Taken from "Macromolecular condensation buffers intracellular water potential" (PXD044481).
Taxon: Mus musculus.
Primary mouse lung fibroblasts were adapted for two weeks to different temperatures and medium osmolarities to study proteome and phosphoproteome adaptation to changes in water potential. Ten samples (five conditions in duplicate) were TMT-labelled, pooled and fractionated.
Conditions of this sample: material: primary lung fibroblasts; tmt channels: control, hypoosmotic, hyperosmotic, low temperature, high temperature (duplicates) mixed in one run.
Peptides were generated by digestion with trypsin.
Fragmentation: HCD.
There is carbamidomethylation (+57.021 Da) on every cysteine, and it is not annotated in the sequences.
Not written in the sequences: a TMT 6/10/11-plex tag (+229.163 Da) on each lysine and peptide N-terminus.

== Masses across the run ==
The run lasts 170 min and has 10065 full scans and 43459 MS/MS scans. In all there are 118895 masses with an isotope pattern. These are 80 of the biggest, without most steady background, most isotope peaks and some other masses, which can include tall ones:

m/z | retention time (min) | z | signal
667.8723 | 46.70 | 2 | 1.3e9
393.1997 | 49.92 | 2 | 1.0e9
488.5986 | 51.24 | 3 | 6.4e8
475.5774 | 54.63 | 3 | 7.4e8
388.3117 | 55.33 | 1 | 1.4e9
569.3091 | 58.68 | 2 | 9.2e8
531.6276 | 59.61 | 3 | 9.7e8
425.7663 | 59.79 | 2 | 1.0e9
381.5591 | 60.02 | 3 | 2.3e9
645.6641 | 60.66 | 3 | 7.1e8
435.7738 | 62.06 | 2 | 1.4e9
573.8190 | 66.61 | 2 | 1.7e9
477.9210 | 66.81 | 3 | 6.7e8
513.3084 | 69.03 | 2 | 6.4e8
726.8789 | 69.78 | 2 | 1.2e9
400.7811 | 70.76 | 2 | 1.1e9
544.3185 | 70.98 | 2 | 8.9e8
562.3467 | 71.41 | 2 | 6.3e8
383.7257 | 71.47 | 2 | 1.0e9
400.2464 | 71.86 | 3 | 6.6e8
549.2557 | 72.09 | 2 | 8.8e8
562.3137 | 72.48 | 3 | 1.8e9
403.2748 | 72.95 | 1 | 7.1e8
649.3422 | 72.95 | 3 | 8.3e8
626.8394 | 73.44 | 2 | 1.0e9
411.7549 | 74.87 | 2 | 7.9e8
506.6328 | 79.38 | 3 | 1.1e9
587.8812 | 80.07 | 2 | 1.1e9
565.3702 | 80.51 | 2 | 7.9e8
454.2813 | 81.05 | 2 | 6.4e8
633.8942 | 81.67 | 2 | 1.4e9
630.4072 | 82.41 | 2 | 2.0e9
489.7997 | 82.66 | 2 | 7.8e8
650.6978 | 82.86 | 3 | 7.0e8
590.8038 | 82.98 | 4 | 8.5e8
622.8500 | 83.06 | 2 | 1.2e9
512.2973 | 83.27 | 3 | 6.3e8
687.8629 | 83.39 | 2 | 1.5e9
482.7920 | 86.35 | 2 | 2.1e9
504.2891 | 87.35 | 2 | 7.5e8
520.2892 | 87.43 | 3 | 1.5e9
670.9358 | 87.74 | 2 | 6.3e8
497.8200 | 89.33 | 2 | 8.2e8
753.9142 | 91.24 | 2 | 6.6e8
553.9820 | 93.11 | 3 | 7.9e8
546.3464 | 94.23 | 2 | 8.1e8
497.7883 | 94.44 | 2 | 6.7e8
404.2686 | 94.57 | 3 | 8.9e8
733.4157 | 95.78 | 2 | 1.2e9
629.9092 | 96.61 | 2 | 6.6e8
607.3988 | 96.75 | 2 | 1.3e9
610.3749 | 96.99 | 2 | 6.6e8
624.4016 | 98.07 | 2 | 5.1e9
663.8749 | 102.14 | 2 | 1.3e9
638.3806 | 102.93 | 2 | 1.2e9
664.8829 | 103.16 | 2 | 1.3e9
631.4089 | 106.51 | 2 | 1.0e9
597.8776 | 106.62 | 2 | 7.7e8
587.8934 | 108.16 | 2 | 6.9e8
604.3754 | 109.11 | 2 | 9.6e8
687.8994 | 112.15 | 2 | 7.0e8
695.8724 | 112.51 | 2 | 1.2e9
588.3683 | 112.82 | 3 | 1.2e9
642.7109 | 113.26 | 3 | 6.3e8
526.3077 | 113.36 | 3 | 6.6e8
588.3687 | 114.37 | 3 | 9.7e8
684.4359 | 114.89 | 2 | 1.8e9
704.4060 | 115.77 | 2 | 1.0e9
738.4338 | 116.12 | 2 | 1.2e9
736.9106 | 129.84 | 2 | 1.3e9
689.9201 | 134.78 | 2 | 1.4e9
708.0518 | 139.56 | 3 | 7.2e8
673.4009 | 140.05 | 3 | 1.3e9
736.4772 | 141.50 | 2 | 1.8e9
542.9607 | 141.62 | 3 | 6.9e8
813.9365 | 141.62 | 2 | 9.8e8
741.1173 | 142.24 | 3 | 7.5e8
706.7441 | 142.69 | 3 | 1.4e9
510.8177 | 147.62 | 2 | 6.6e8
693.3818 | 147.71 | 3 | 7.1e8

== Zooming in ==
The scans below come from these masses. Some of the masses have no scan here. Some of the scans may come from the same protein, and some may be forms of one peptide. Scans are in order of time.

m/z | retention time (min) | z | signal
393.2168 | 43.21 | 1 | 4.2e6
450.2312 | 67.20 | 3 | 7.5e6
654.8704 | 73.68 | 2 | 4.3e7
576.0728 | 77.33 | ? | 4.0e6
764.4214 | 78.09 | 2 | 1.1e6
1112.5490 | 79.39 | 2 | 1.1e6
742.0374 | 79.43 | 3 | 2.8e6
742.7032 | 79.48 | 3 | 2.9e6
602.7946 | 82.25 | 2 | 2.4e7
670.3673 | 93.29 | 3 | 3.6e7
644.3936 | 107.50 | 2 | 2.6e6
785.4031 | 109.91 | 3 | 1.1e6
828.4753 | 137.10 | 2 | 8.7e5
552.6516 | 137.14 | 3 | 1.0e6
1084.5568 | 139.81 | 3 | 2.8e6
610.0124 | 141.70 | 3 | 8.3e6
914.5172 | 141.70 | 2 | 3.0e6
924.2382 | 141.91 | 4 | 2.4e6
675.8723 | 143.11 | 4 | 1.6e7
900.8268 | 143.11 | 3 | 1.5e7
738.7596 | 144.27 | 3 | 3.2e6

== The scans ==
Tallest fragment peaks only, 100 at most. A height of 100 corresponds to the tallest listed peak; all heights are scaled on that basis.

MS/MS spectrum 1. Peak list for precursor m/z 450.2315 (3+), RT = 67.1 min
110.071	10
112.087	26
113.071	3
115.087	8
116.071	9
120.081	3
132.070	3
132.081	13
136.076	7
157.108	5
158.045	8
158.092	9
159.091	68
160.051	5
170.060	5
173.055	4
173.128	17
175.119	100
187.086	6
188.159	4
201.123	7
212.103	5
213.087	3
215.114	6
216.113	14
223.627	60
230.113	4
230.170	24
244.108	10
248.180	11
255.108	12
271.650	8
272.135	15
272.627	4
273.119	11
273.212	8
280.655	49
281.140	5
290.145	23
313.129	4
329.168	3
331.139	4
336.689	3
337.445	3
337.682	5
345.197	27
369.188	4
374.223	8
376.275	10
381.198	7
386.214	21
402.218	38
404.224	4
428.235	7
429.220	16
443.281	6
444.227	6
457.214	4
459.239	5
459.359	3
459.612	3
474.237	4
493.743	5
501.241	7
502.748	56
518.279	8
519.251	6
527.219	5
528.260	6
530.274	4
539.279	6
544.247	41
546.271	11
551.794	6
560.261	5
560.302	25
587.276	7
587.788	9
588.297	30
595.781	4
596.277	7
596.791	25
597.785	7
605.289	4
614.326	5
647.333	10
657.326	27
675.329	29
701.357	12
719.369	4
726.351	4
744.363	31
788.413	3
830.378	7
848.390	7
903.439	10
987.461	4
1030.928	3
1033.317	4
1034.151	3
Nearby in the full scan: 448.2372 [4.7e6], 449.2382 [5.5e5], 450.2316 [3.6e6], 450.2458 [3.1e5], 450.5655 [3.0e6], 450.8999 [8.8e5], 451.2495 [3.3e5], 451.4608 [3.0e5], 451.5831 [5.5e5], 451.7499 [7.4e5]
What it could be: {"DGWSLDRDR": "99%"}
From: RNA-binding protein 15 (Rbm15, Q0VBL3)
Peak annotations: 175.119 is y1+ +R, 290.145 is y2+ +D, 223.627 is y3++ +R, 281.140 is y4++ +D, 337.682 is y5++ +L, 381.198 is y6++ +S, 474.237 is y7++ +W, 502.748 is y8++ +G, 345.197 is b1+ +D, 402.218 is b2+ +G, 588.297 is b3+ +W, 675.329 is b4+ +S, 788.413 is b5+ +L, 903.439 is b6+ +D, 530.274 is b7++ +R, 587.788 is b8++ +D, 157.108 is y1-H2O+, 158.092 is y1-NH3+, 272.135 is y2-H2O+, 273.119 is y2-NH3+, 428.235 is y3-H2O+, 429.220 is y3-NH3+, 215.114 is y3-NH3++, 544.247 is y4-NH3+, 272.627 is y4-NH3++, 329.168 is y5-NH3++, 744.363 is y6-NH3+, 987.461 is y8-NH3+, 493.743 is y8-H2O++, 374.223 is a2+, 560.302 is a3+, 647.333 is a4+, 444.227 is p-H2O+++, 173.128 is SL-CO internal, 201.123 is SL internal, 216.113 is GW-CO internal, 244.108 is GW internal, 313.129 is GWS-H2O internal, 331.139 is GWS internal, 112.087 is Imm-R-NH3, 159.091 is Imm-W, 230.170 is whole tag

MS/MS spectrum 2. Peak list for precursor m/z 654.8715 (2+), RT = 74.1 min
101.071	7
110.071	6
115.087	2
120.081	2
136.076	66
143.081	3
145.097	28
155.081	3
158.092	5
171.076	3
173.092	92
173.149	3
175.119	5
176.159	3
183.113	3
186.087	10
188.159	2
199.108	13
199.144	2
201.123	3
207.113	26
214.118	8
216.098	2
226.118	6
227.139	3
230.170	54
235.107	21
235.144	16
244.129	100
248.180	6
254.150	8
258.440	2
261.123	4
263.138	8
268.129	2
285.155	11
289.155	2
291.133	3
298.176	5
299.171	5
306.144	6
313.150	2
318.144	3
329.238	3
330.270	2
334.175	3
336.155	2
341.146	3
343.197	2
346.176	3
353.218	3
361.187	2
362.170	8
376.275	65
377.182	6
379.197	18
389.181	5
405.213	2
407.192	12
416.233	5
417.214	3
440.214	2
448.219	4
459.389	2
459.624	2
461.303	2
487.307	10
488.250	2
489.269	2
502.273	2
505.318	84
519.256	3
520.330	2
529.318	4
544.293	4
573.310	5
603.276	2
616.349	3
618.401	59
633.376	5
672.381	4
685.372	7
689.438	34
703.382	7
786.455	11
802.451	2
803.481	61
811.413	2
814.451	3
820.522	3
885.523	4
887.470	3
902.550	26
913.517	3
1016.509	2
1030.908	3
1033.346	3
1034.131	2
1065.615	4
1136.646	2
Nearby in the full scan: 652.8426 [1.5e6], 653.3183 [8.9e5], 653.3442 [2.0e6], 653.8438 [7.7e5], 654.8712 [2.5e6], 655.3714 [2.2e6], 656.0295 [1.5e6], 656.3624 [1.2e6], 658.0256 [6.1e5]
What it could be: none found

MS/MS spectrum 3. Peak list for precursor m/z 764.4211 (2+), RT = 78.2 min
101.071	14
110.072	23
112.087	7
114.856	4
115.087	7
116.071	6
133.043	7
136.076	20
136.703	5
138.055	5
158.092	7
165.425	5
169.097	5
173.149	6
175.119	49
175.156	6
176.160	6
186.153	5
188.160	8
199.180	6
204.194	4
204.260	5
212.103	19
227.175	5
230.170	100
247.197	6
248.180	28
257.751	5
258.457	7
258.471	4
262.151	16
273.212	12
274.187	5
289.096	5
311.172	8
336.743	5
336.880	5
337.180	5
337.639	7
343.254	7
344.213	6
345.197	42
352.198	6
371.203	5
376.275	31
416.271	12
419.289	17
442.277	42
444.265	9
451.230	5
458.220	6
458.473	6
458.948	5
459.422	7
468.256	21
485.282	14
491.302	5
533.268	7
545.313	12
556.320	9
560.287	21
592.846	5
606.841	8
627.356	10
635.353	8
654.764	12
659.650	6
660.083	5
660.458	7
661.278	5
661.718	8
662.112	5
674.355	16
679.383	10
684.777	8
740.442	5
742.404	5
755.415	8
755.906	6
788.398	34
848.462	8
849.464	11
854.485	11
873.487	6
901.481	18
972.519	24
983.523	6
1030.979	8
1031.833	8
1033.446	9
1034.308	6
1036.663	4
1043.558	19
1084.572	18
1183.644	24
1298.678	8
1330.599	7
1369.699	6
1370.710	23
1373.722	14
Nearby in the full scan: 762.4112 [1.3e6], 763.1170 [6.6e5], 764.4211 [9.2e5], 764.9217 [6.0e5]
What it could be: {"DVTENLAAPNVR": "99%"}
From: CASP8 and FADD-like apoptosis regulator (Cflar, O35732)
Peak annotations: 175.119 is y1+ +R, 274.187 is y2+ +V, 485.282 is y4+ +PN, 556.320 is y5+ +A, 627.356 is y6+ +A, 740.442 is y7+ +L, 854.485 is y8+ +N, 983.523 is y9+ +E, 1084.572 is y10+ +T, 1183.644 is y11+ +V, 345.197 is b1+ +D, 444.265 is b2+ +V, 545.313 is b3+ +T, 674.355 is b4+ +E, 788.398 is b5+ +N, 901.481 is b6+ +L, 972.519 is b7+ +A, 1043.558 is b8+ +A, 158.092 is y1-NH3+, 371.203 is y3-NH3+, 468.256 is y4-NH3+, 416.271 is a2+, 873.487 is a6+, 755.415 is p-H2O++, 755.906 is p-NH3++, 311.172 is PNV internal, 112.087 is Imm-R-NH3, 230.170 is whole tag

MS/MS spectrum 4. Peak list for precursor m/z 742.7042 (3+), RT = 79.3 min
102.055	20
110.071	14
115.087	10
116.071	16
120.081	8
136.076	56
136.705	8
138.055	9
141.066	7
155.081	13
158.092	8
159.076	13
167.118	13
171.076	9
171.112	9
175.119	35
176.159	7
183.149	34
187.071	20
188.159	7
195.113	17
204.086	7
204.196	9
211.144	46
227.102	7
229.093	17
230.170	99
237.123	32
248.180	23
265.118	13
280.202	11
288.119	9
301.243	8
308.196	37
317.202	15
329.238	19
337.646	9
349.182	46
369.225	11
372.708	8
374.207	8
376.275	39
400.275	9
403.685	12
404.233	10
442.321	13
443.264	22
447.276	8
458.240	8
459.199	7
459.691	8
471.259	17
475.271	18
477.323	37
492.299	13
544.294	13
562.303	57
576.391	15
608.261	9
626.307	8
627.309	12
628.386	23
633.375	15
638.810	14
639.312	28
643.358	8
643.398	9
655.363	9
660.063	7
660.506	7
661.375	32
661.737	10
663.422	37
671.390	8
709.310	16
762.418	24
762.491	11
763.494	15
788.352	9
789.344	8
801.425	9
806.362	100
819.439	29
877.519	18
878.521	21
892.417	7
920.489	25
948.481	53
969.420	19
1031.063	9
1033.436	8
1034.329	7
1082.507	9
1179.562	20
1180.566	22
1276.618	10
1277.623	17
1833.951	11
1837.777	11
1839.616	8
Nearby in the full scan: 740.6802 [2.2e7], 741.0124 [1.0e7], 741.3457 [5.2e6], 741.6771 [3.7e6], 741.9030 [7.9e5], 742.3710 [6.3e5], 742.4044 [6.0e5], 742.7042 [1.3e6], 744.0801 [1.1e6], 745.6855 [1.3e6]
What it could be: {"SSASVTGEPPLYPTGSDSSR via the M+2 peak": "99%"}
From: Nuclear pore complex protein Nup214 (Nup214, Q80U93)
Peak annotations: 175.119 is y1+ +R, 349.182 is y3+ +SS, 608.261 is y6+ +GSD, 709.310 is y7+ +T, 806.362 is y8+ +P, 403.685 is y8++, 969.420 is y9+ +Y, 1082.507 is y10+ +L, 1179.562 is y11+ +P, 1276.618 is y12+ +P, 638.810 is y12++, 317.202 is b1+ +S, 404.233 is b2+ +S, 475.271 is b3+ +A, 562.303 is b4+ +S, 661.375 is b5+ +V, 762.418 is b6+ +T, 819.439 is b7+ +G, 948.481 is b8+ +E, 158.092 is y1-NH3+, 788.352 is y8-H2O+, 544.294 is b4-H2O+, 643.358 is b5-H2O+, 801.425 is b7-H2O+, 447.276 is a3+, 633.375 is a5+, 920.489 is a8+, 288.119 is TGE internal, 308.196 is PPL internal, 374.207 is PLY internal, 471.259 is PPLY internal, 102.055 is Imm-E, 136.076 is Imm-Y, 230.170 is whole tag, 639.312 is y12++ 13C, 1180.566 is y11+ 13C, 1277.623 is y12+ 13C

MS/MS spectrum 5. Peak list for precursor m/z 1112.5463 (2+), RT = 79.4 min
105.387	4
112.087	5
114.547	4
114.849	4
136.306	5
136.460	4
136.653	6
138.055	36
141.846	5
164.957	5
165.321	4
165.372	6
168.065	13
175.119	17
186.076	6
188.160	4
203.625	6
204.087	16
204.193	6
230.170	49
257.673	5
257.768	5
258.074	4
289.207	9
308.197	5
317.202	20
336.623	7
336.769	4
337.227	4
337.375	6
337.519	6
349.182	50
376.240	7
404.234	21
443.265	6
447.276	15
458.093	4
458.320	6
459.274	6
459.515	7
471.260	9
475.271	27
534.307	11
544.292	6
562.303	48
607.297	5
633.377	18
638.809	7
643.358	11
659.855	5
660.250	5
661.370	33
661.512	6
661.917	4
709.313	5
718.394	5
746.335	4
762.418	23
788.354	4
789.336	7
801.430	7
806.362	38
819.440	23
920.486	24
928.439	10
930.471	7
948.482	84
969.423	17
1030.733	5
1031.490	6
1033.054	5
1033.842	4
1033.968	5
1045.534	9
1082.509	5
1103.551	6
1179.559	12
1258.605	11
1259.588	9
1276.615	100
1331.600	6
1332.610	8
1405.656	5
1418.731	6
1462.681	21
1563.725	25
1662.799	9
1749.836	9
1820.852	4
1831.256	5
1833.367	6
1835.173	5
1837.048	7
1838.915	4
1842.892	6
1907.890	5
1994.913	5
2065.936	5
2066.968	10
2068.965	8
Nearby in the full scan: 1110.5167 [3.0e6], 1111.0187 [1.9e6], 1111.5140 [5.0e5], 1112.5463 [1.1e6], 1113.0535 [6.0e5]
What it could be: {"SSASVTGEPPLYPTGSDSSR": "99%"}
From: Nuclear pore complex protein Nup214 (Nup214, Q80U93)
Peak annotations: 175.119 is y1+ +R, 349.182 is y3+ +SS, 709.313 is y7+, 806.362 is y8+ +P, 969.423 is y9+ +Y, 1082.509 is y10+ +L, 1179.559 is y11+ +P, 1276.615 is y12+ +P, 638.809 is y12++, 1405.656 is y13+ +E, 1462.681 is y14+ +G, 1563.725 is y15+ +T, 1662.799 is y16+ +V, 1749.836 is y17+ +S, 1820.852 is y18+ +A, 1907.890 is y19+ +S, 317.202 is b1+ +S, 404.234 is b2+ +S, 475.271 is b3+ +A, 562.303 is b4+ +S, 661.370 is b5+ +V, 762.418 is b6+ +T, 819.440 is b7+ +G, 948.482 is b8+ +E, 1045.534 is b9+ +P, 1418.731 is b12+ +PLY, 788.354 is y8-H2O+, 789.336 is y8-NH3+, 1258.605 is y12-H2O+, 1259.588 is y12-NH3+, 544.292 is b4-H2O+, 643.358 is b5-H2O+, 801.430 is b7-H2O+, 930.471 is b8-H2O+, 289.207 is a1+, 376.240 is a2+, 447.276 is a3+, 534.307 is a4+, 633.377 is a5+, 920.486 is a8+, 1103.551 is p-H2O++, 308.197 is PPL internal, 471.260 is PPLY internal, 112.087 is Imm-R-NH3, 230.170 is whole tag

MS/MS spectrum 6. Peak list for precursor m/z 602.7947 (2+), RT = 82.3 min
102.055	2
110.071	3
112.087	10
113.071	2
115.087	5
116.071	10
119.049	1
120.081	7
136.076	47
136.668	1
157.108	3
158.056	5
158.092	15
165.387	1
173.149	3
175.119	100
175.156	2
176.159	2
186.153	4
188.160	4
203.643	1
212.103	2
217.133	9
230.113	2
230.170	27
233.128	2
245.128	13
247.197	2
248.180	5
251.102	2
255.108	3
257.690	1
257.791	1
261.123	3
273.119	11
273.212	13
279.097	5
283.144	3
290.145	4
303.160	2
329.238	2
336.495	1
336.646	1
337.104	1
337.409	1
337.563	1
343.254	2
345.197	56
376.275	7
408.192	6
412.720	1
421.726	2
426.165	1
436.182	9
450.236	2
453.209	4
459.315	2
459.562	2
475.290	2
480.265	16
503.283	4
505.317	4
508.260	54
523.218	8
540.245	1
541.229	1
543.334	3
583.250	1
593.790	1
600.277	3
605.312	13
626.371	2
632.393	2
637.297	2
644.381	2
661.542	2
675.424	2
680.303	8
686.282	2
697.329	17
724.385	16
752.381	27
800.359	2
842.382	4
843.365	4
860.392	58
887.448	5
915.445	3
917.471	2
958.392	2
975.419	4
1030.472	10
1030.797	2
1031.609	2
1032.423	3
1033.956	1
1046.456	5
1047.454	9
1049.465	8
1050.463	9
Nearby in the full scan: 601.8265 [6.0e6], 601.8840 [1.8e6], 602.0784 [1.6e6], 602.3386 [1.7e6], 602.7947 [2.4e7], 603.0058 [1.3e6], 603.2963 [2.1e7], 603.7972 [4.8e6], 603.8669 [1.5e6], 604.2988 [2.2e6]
What it could be: {"DYPFYDR": "98%"}
From: RNA-binding protein 15 (Rbm15, Q0VBL3)
Peak annotations: 175.119 is y1+ +R, 290.145 is y2+ +D, 453.209 is y3+ +Y, 600.277 is y4+ +F, 697.329 is y5+ +P, 860.392 is y6+ +Y, 345.197 is b1+ +D, 508.260 is b2+ +Y, 605.312 is b3+ +P, 752.381 is b4+ +F, 915.445 is b5+ +Y, 1030.472 is b6+ +D, 157.108 is y1-H2O+, 158.092 is y1-NH3+, 273.119 is y2-NH3+, 436.182 is y3-NH3+, 583.250 is y4-NH3+, 680.303 is y5-NH3+, 842.382 is y6-H2O+, 843.365 is y6-NH3+, 480.265 is a2+, 724.385 is a4+, 887.448 is a5+, 593.790 is p-H2O++, 217.133 is PF-CO internal, 233.128 is YP-CO internal, 245.128 is PF internal, 251.102 is YD-CO internal, 261.123 is YP internal, 279.097 is YD internal, 408.192 is YPF internal, 426.165 is FYD internal, 523.218 is PFYD internal, 112.087 is Imm-R-NH3, 120.081 is Imm-F, 136.076 is Imm-Y, 230.170 is whole tag

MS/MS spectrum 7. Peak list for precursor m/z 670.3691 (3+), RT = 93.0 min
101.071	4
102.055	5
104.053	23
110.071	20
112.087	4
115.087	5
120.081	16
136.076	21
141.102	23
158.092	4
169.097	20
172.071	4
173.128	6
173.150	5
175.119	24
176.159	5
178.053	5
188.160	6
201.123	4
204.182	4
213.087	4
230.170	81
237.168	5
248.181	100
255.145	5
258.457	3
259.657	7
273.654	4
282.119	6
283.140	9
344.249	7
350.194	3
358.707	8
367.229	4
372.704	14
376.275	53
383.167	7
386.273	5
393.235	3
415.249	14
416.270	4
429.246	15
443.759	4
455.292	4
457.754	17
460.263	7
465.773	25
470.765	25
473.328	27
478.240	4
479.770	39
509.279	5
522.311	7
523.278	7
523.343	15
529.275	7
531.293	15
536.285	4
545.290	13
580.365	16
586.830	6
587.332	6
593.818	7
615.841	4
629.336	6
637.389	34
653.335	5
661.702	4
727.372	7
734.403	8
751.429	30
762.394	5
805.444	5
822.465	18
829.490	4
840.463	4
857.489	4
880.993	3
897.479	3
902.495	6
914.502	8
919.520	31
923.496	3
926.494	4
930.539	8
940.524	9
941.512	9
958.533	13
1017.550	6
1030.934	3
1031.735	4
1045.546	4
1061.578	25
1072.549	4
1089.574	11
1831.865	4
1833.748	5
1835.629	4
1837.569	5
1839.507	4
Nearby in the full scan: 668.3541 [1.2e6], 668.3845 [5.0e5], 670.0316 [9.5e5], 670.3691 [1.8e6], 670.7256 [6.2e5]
What it could be: {"RCPTLTMPANGGFK via the M+1 peak": "99%"}
From: Sushi-repeat-containing protein SRPX (Srpx, Q9R0M3)
Peak annotations: 376.275 is y1+ +K, 523.343 is y2+ +F, 580.365 is y3+ +G, 637.389 is y4+ +G, 751.429 is y5+ +N, 822.465 is y6+ +A, 919.520 is y7+ +P, 460.263 is y7++, 386.273 is b1+ +R, 273.654 is b2++ +C, 372.704 is b4++ +PT, 857.489 is b5+ +L, 429.246 is b5++, 958.533 is b6+ +T, 479.770 is b6++, 1089.574 is b7+ +M, 545.290 is b7++, 593.818 is b8++ +P, 629.336 is b9++ +A, 734.403 is y5-NH3+, 805.444 is y6-NH3+, 902.495 is y7-NH3+, 529.275 is b2-NH3+, 727.372 is b4-NH3+, 840.463 is b5-NH3+, 940.524 is b6-H2O+, 941.512 is b6-NH3+, 470.765 is b6-H2O++, 1072.549 is b7-NH3+, 536.285 is b7-H2O++, 829.490 is a5+, 930.539 is a6+, 1061.578 is a7+, 141.102 is PA-CO internal, 169.097 is PA internal, 172.071 is NG internal, 283.140 is PAN internal, 104.053 is Imm-M, 112.087 is Imm-R-NH3, 120.081 is Imm-F, 230.170 is whole tag

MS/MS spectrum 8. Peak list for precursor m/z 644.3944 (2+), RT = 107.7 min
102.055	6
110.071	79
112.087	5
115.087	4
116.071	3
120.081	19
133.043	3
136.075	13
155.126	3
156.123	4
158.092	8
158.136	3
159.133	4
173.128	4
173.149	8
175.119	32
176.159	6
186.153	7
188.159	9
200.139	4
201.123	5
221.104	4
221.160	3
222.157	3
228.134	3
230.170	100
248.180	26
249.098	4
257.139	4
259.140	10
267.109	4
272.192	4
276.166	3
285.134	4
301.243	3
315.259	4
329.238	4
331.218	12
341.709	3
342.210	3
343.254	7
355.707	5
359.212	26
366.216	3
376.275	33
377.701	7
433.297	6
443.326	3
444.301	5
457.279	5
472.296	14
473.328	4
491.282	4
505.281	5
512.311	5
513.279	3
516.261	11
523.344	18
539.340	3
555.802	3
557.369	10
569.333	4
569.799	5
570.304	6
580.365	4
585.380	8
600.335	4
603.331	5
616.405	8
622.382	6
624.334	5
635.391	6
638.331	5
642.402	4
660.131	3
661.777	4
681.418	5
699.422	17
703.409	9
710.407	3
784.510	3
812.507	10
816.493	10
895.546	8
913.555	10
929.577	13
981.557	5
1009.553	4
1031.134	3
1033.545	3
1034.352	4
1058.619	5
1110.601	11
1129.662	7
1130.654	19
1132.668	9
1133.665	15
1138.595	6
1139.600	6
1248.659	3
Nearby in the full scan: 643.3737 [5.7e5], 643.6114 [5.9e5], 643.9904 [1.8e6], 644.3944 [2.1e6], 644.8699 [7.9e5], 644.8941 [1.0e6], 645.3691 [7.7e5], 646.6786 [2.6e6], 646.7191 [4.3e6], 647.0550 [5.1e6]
What it could be: {"EILGGLTVTR": "99%"}
From: Far upstream element (FUSE) binding protein 3 (Fubp3, Q3TIX6)
Peak annotations: 175.119 is y1+ +R, 276.166 is y2+ +T, 703.409 is y7+, 816.493 is y8+ +L, 929.577 is y9+ +I, 359.212 is b1+ +E, 472.296 is b2+ +I, 585.380 is b3+ +L, 642.402 is b4+ +G, 699.422 is b5+ +G, 812.507 is b6+ +L, 913.555 is b7+ +T, 158.092 is y1-NH3+, 259.140 is y2-NH3+, 681.418 is b5-H2O+, 895.546 is b7-H2O+, 331.218 is a1+, 444.301 is a2+, 784.510 is a6+, 635.391 is p-H2O++, 228.134 is LGG internal, 102.055 is Imm-E, 112.087 is Imm-R-NH3, 230.170 is whole tag

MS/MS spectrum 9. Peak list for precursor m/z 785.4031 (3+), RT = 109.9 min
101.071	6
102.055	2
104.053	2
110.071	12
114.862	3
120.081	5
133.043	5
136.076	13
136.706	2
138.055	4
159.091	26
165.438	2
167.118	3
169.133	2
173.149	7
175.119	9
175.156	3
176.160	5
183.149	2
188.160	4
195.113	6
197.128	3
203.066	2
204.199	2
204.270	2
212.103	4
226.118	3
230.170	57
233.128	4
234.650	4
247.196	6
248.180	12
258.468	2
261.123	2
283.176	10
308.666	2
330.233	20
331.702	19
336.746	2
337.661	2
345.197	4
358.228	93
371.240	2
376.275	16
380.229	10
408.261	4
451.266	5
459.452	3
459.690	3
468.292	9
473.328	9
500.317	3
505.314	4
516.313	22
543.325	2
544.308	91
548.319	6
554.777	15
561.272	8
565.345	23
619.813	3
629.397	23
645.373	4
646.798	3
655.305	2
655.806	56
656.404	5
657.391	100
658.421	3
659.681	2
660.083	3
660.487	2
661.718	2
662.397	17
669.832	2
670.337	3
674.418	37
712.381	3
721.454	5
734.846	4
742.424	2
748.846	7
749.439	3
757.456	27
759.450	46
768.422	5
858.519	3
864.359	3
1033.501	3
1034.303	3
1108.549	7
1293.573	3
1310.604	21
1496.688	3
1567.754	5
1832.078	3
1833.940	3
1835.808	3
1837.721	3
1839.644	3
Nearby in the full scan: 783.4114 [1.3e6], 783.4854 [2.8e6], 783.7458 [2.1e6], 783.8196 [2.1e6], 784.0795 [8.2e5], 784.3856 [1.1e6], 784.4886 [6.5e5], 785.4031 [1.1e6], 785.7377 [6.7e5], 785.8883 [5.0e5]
What it could be: {"DRDLYTDSDWVPPPPPVR": "99%"}
From: RNA-binding protein 15 (Rbm15, Q0VBL3)
Peak annotations: 175.119 is y1+ +R, 371.240 is y3+ +PV, 468.292 is y4+ +P, 234.650 is y4++, 565.345 is y5+ +P, 283.176 is y5++, 662.397 is y6+ +P, 331.702 is y6++, 759.450 is y7+ +P, 380.229 is y7++, 858.519 is y8+ +V, 345.197 is b1+ +D, 308.666 is b3++ +RD, 1108.549 is b7+, 554.777 is b7++, 1310.604 is b9+ +SD, 655.806 is b9++, 1496.688 is b10+ +W, 748.846 is b10++, 451.266 is y4-NH3+, 548.319 is y5-NH3+, 645.373 is y6-NH3+, 742.424 is y7-NH3+, 712.381 is b4-NH3+, 1293.573 is b9-NH3+, 646.798 is b9-H2O++, 136.076 is Imm-Y, 159.091 is Imm-W, 230.170 is whole tag

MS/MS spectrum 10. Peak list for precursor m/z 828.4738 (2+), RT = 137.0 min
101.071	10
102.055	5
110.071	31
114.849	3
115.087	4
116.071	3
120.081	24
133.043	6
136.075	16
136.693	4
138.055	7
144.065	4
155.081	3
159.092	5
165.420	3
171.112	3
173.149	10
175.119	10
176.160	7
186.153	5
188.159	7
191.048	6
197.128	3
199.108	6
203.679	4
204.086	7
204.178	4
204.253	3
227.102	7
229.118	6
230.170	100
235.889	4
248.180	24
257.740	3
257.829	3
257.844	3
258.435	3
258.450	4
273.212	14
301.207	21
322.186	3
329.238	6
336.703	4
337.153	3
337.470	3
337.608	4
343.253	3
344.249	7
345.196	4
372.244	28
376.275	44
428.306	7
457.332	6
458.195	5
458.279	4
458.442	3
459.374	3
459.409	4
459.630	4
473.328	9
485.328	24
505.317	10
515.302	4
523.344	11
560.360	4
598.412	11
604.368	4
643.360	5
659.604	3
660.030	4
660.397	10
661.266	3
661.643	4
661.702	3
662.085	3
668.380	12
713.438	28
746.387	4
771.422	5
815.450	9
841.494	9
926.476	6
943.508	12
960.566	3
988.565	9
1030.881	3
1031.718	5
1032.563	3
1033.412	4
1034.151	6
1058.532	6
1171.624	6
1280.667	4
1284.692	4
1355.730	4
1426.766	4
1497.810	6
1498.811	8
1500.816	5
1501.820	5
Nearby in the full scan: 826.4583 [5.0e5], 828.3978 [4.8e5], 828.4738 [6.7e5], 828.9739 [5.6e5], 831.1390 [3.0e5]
What it could be: {"AALLDQFYEK": "99%"}
From: Sushi-repeat-containing protein SRPX (Srpx, Q9R0M3)
Peak annotations: 376.275 is y1+ +K, 505.317 is y2+ +E, 668.380 is y3+ +Y, 815.450 is y4+ +F, 943.508 is y5+ +Q, 1058.532 is y6+ +D, 1171.624 is y7+ +L, 1284.692 is y8+ +L, 1355.730 is y9+ +A, 301.207 is b1+ +A, 372.244 is b2+ +A, 485.328 is b3+ +L, 598.412 is b4+ +L, 713.438 is b5+ +D, 841.494 is b6+ +Q, 988.565 is b7+ +F, 1280.667 is b9+ +YE, 926.476 is y5-NH3+, 273.212 is a1+, 344.249 is a2+, 457.332 is a3+, 960.566 is a7+, 101.071 is Imm-Q, 102.055 is Imm-E, 120.081 is Imm-F, 136.075 is Imm-Y, 230.170 is whole tag

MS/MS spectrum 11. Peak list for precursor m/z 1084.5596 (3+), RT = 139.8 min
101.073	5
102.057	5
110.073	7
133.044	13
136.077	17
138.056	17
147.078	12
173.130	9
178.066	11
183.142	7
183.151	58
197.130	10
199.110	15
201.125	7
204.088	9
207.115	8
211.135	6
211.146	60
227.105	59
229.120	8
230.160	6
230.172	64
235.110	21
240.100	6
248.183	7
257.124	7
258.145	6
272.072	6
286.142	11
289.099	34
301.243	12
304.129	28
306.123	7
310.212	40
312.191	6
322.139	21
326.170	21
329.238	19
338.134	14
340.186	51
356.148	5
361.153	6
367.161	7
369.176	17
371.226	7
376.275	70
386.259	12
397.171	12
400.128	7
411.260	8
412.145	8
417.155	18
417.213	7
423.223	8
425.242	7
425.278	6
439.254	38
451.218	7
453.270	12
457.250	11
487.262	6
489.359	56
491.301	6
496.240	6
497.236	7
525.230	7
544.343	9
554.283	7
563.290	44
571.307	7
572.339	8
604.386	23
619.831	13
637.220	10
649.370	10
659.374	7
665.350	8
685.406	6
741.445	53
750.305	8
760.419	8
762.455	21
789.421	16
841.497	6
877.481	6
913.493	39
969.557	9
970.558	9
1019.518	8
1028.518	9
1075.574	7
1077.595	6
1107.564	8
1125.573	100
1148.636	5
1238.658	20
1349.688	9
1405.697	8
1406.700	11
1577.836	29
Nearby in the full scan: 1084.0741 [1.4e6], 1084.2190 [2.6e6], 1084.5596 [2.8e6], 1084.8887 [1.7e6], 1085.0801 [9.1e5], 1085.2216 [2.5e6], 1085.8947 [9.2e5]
What it could be: no confident match
Seems to contain ions of: VGWSTMQASLDLGTDK, 2+, precursor 1084.08. Ions: 376.275 is y1+, 386.259 is b2+, 491.301 is y2+, 572.339 is b3+, 649.370 is y4+, 659.374 is b4+, 760.419 is b5+, 762.455 is y5+, 877.481 is y6+, 1019.518 is b7+, 1077.595 is y8+, 1148.636 is y9+, 1405.697 is b11+

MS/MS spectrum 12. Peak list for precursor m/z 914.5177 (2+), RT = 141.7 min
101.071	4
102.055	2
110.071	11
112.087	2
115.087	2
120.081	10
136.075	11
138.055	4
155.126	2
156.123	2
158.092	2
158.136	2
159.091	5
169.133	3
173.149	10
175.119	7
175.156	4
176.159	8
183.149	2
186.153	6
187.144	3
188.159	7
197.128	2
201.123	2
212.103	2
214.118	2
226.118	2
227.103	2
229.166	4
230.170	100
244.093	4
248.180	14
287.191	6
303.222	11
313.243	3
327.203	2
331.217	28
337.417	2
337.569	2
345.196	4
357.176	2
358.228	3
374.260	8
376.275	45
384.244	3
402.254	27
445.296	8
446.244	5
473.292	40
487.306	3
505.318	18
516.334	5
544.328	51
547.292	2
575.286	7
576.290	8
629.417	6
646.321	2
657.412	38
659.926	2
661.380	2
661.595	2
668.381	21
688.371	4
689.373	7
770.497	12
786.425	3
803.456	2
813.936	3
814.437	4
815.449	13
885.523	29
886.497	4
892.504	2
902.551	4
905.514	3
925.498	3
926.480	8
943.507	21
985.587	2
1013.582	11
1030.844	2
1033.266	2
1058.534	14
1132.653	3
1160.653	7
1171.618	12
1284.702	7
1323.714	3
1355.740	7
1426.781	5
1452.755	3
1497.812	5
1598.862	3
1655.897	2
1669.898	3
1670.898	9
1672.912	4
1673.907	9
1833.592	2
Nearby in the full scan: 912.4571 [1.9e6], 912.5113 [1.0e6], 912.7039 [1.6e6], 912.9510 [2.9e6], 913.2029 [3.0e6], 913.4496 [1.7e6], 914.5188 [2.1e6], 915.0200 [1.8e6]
Compared with scan 10, this peptide measures about 172.09 Da heavier. Recurring here: that scan's y2+, y3+, y4+, y5+, y6+, y7+, y8+ and y9+. Shifted by that mass: scan 10's b1+ to 473.292 (b3+ here), b2+ to 544.328 (b4+ here), b3+ to 657.412 (b5+ here), b4+ to 770.497 (b6+ here), b5+ to 885.523 (b7+ here).
What it could be: {"TAAALLDQFYEK": "99%"}
From: Sushi-repeat-containing protein SRPX (Srpx, Q9R0M3)
Peak annotations: 376.275 is y1+ +K, 505.318 is y2+ +E, 668.381 is y3+ +Y, 815.449 is y4+ +F, 943.507 is y5+ +Q, 1058.534 is y6+ +D, 1171.618 is y7+ +L, 1284.702 is y8+ +L, 1355.740 is y9+ +A, 1426.781 is y10+ +A, 1497.812 is y11+ +A, 331.217 is b1+ +T, 402.254 is b2+ +A, 473.292 is b3+ +A, 544.328 is b4+ +A, 657.412 is b5+ +L, 770.497 is b6+ +L, 885.523 is b7+ +D, 1013.582 is b8+ +Q, 1160.653 is b9+ +F, 1323.714 is b10+ +Y, 1452.755 is b11+ +E, 487.306 is y2-H2O+, 925.498 is y5-H2O+, 926.480 is y5-NH3+, 384.244 is b2-H2O+, 303.222 is a1+, 374.260 is a2+, 445.296 is a3+, 516.334 is a4+, 629.417 is a5+, 985.587 is a8+, 1132.653 is a9+, 905.514 is p-H2O++, 214.118 is AAA internal, 244.093 is DQ internal, 327.203 is AAAL internal, 357.176 is LDQ internal, 101.071 is Imm-Q, 102.055 is Imm-E, 120.081 is Imm-F, 136.075 is Imm-Y, 230.170 is whole tag

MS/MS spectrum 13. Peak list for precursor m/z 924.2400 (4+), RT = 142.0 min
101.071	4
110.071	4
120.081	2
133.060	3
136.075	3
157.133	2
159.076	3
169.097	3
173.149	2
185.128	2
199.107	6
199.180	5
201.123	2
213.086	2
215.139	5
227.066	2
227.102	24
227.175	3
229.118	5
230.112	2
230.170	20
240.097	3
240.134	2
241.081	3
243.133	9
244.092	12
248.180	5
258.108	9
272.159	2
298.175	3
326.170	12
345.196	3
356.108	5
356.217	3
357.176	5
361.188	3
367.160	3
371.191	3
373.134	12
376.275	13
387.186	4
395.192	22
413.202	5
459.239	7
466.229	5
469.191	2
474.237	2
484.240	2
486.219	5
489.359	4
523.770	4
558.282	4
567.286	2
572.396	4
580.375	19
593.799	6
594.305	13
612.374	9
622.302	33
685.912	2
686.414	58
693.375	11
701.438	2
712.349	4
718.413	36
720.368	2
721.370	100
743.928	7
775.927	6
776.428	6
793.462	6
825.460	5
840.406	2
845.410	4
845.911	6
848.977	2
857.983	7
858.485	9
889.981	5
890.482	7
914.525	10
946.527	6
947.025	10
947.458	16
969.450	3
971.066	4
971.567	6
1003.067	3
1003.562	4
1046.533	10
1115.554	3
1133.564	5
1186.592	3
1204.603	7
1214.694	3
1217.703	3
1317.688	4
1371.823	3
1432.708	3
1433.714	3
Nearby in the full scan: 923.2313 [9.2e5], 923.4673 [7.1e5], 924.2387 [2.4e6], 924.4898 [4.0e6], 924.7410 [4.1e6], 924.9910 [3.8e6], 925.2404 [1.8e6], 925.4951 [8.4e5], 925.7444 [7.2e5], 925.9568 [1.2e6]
What it could be: {"DNYVPEVSALDQEIIEVDPDTKEM[+15.9949]LK": "99%"}
From: Small ribosomal subunit protein eS17 (Rps17, P63276)
Peak annotations: 376.275 is y1+ +K, 489.359 is y2+ +L, 612.374 is y6++, 718.413 is y8++ +PD, 775.927 is y9++ +D, 825.460 is y10++ +V, 889.981 is y11++ +E, 946.527 is y12++ +I, 1003.067 is y13++ +I, 345.196 is b1+ +D, 459.239 is b2+ +N, 622.302 is b3+ +Y, 721.370 is b4+ +V, 947.458 is b6+ +PE, 1046.533 is b7+ +V, 1133.564 is b8+ +S, 1204.603 is b9+ +A, 1317.688 is b10+ +L, 1432.708 is b11+ +D, 572.396 is y3-CH4SO+, 701.438 is y4-CH4SO+, 580.375 is y6-CH4SO++, 1371.823 is y8-CH4SO+, 686.414 is y8-CH4SO++, 743.928 is y9-CH4SO++, 793.462 is y10-CH4SO++, 857.983 is y11-CH4SO++, 914.525 is y12-CH4SO++, 971.066 is y13-CH4SO++, 1115.554 is b8-H2O+, 1186.592 is b9-H2O+, 594.305 is a3+, 693.375 is a4+, 272.159 is SAL internal, 326.170 is VPE internal, 356.217 is EII internal, 357.176 is LDQ internal, 371.191 is QEI internal, 373.134 is DQE internal, 387.186 is EVSA internal, 413.202 is PEVS internal, 474.237 is NYVP internal, 484.240 is PEVSA internal, 486.219 is LDQE internal, 101.071 is Imm-Q, 136.075 is Imm-Y, 230.170 is whole tag, 776.428 is y9++ 13C, 858.485 is y11-CH4SO++ 13C, 890.482 is y11++ 13C, 947.025 is y12++ 13C, 971.567 is y13-CH4SO++ 13C, 1003.562 is y13++ 13C, 1433.714 is b11+ 13C

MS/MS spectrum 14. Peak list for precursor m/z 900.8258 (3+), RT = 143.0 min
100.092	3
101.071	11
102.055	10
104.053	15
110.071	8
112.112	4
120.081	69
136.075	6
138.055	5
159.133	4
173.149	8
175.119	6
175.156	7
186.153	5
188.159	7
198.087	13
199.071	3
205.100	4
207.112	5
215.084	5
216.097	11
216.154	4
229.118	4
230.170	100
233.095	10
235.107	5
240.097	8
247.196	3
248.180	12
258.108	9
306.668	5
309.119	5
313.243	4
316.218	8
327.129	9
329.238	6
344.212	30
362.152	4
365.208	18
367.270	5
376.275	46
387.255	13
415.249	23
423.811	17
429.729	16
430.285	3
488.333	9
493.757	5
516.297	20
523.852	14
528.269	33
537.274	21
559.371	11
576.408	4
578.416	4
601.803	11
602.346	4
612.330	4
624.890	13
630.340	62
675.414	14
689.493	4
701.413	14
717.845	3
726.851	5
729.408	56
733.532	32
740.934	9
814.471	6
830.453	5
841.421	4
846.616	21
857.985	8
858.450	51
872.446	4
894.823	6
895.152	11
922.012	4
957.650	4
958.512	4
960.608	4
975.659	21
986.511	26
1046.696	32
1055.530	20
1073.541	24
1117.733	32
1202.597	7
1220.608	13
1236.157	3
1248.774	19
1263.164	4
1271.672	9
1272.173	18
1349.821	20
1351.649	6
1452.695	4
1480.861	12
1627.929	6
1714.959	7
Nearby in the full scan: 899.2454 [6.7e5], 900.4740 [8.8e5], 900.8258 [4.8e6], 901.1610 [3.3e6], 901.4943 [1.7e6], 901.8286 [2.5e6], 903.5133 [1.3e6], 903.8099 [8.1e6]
What it could be: {"NATNVEQSFMTMAAEIKK": "99%"}
From: Ras-related protein Rab-1A (Rab1a, P62821)
Peak annotations: 376.275 is y1+ +K, 733.532 is y2+ +K, 367.270 is y2++, 846.616 is y3+ +I, 423.811 is y3++, 975.659 is y4+ +E, 488.333 is y4++, 1046.696 is y5+ +A, 523.852 is y5++, 1117.733 is y6+ +A, 559.371 is y6++, 1248.774 is y7+ +M, 624.890 is y7++, 1349.821 is y8+ +T, 675.414 is y8++, 1480.861 is y9+ +M, 740.934 is y9++, 1627.929 is y10+ +F, 814.471 is y10++, 1714.959 is y11+ +S, 857.985 is y11++, 922.012 is y12++ +Q, 344.212 is b1+ +N, 415.249 is b2+ +A, 516.297 is b3+ +T, 630.340 is b4+ +N, 729.408 is b5+ +V, 858.450 is b6+ +E, 986.511 is b7+ +Q, 1073.541 is b8+ +S, 1220.608 is b9+ +F, 1351.649 is b10+ +M, 1452.695 is b11+ +T, 957.650 is y4-H2O+, 612.330 is b4-H2O+, 841.421 is b6-NH3+, 1055.530 is b8-H2O+, 1202.597 is b9-H2O+, 316.218 is a1+, 387.255 is a2+, 602.346 is a4+, 701.413 is a5+, 830.453 is a6+, 958.512 is a7+, 894.823 is p-H2O+++, 895.152 is p-NH3+++, 198.087 is TN-H2O internal, 205.100 is MT-CO internal, 207.112 is SF-CO internal, 215.084 is MT-H2O internal, 216.097 is TN internal, 229.118 is VE internal, 233.095 is MT internal, 235.107 is SF internal, 240.097 is EQ-H2O internal, 258.108 is EQ internal, 101.071 is Imm-Q, 102.055 is Imm-E, 104.053 is Imm-M, 120.081 is Imm-F, 230.170 is whole tag

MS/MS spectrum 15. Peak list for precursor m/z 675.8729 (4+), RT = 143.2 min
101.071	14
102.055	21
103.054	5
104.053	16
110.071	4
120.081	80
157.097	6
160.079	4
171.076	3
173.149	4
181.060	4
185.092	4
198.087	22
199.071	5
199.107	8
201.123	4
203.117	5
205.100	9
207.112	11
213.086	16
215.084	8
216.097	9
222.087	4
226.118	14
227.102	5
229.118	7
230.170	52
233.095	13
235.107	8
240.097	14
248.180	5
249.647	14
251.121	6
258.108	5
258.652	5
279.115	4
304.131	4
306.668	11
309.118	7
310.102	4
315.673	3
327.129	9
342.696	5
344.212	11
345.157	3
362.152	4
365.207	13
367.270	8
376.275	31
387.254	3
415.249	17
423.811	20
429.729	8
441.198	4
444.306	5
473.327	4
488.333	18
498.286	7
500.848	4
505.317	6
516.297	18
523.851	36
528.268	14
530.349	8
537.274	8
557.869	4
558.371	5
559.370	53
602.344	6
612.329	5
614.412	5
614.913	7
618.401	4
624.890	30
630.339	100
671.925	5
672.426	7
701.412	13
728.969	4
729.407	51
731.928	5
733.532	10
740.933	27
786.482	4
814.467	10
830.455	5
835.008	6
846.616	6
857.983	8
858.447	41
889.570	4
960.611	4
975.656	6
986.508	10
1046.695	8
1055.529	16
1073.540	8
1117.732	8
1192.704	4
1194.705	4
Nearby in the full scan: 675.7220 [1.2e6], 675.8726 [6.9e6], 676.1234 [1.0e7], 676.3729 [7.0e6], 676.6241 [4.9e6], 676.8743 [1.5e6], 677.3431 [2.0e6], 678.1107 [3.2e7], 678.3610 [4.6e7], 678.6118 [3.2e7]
Same neutral mass as scan 14, at another charge and at about the same time. Shared peaks include scan 14's y5+, y5++, y6+, y6++, y7++, y9++, y10++ and y11++.
What it could be: {"NATNVEQSFMTMAAEIKK": "99%"}
From: Ras-related protein Rab-1A (Rab1a, P62821)
Peak annotations: 376.275 is y1+ +K, 733.532 is y2+ +K, 367.270 is y2++, 846.616 is y3+ +I, 423.811 is y3++, 975.656 is y4+ +E, 488.333 is y4++, 1046.695 is y5+ +A, 523.851 is y5++, 1117.732 is y6+ +A, 559.370 is y6++, 624.890 is y7++ +M, 740.933 is y9++ +MT, 814.467 is y10++ +F, 857.983 is y11++ +S, 344.212 is b1+ +N, 415.249 is b2+ +A, 516.297 is b3+ +T, 630.339 is b4+ +N, 729.407 is b5+ +V, 858.447 is b6+ +E, 986.508 is b7+ +Q, 1073.540 is b8+ +S, 731.928 is y9-H2O++, 498.286 is b3-H2O+, 612.329 is b4-H2O+, 1055.529 is b8-H2O+, 387.254 is a2+, 602.344 is a4+, 701.412 is a5+, 830.455 is a6+, 198.087 is TN-H2O internal, 201.123 is VE-CO internal, 205.100 is MT-CO internal, 207.112 is SF-CO internal, 215.084 is MT-H2O internal, 216.097 is TN internal, 229.118 is VE internal, 233.095 is MT internal, 235.107 is SF internal, 240.097 is EQ-H2O internal, 251.121 is FM-CO internal, 258.108 is EQ internal, 279.115 is FM internal, 304.131 is TMA internal, 101.071 is Imm-Q, 102.055 is Imm-E, 104.053 is Imm-M, 120.081 is Imm-F, 230.170 is whole tag

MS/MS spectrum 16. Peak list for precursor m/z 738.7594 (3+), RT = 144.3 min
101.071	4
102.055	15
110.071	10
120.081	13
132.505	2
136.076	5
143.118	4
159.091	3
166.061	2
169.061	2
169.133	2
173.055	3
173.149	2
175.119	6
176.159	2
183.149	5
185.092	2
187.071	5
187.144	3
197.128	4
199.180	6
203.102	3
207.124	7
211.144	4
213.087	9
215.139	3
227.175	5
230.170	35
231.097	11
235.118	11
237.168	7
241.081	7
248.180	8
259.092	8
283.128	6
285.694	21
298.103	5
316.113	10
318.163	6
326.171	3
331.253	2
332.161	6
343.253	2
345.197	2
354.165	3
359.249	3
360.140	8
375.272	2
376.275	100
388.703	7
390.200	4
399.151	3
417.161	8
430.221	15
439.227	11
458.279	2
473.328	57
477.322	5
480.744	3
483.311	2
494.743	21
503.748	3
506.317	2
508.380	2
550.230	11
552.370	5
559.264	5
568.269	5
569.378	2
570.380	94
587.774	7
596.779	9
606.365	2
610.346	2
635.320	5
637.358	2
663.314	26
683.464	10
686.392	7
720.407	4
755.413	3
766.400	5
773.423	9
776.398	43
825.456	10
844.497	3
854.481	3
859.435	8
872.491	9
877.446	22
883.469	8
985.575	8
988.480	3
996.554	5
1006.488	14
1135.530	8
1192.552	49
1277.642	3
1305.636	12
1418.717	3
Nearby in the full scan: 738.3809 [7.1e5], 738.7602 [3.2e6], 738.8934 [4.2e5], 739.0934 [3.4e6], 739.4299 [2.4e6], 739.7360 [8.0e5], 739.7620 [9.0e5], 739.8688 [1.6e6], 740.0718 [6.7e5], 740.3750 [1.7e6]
What it could be: {"CCILTEEGLLLIPPK": "99%"}
From: Pleckstrin homology-like domain family A member 1 (Phlda1, Q62392)
Peak annotations: 376.275 is y1+ +K, 473.328 is y2+ +P, 237.168 is y2++, 570.380 is y3+ +P, 285.694 is y3++, 683.464 is y4+ +I, 390.200 is b1+ +C, 550.230 is b2+ +C, 663.314 is b3+ +I, 776.398 is b4+ +L, 877.446 is b5+ +T, 1006.488 is b6+ +E, 1135.530 is b7+ +E, 1192.552 is b8+ +G, 1305.636 is b9+ +L, 1418.717 is b10+ +L, 359.249 is y1-NH3+, 552.370 is y3-H2O+, 859.435 is b5-H2O+, 988.480 is b6-H2O+, 635.320 is a3+, 1277.642 is a9+, 169.061 is EG-H2O internal, 183.149 is IP-CO internal, 187.071 is EG internal, 187.144 is LT-CO internal, 197.128 is LT-H2O internal, 199.180 is IL-CO internal, 203.102 is TE-CO internal, 211.144 is IP internal, 213.087 is TE-H2O internal, 215.139 is LT internal, 227.175 is IL internal, 231.097 is TE internal, 241.081 is EE-H2O internal, 259.092 is EE internal, 298.103 is EEG-H2O internal, 316.113 is EEG internal, 360.140 is TEE internal, 417.161 is TEEG internal, 102.055 is Imm-E, 230.170 is whole tag

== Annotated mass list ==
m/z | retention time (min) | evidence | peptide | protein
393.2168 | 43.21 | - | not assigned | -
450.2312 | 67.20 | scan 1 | DGWSLDRDR | Rbm15
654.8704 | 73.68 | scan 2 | not assigned | -
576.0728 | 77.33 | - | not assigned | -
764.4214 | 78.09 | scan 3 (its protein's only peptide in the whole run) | DVTENLAAPNVR | Cflar (rests on one peptide)
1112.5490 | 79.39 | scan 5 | SSASVTGEPPLYPTGSDSSR | Nup214
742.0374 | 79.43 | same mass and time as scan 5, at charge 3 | SSASVTGEPPLYPTGSDSSR | Nup214
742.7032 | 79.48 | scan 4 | SSASVTGEPPLYPTGSDSSR via the M+2 peak | Nup214
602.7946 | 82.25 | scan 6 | DYPFYDR | Rbm15
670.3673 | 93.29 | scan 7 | RCPTLTMPANGGFK via the M+1 peak | Srpx
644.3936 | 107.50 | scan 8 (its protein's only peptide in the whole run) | EILGGLTVTR | Fubp3 (rests on one peptide)
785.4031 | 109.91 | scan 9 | DRDLYTDSDWVPPPPPVR | Rbm15
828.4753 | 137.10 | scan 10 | AALLDQFYEK | Srpx
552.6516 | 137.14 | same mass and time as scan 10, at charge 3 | AALLDQFYEK | Srpx
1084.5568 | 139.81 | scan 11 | not assigned | -
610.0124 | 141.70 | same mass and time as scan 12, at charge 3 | TAAALLDQFYEK | Srpx
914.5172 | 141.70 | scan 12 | TAAALLDQFYEK | Srpx
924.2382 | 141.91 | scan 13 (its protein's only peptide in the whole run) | DNYVPEVSALDQEIIEVDPDTKEM[+15.9949]LK | Rps17 (rests on one peptide)
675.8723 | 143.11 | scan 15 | NATNVEQSFMTMAAEIKK | Rab1a
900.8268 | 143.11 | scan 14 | NATNVEQSFMTMAAEIKK | Rab1a
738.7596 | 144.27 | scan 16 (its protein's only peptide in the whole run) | CCILTEEGLLLIPPK | Phlda1 (rests on one peptide)

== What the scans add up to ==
- Scans 1, 6 and 9: 3 peptides of RNA-binding protein 15 (Rbm15, Q0VBL3). These scans cover residues 331-337, 576-593 and 618-626 of its 962 residues.
- Scans 7, 10 and 12: 3 peptides of Sushi-repeat-containing protein SRPX (Srpx, Q9R0M3). These scans cover residues 119-132 and 328-339 of its 464 residues.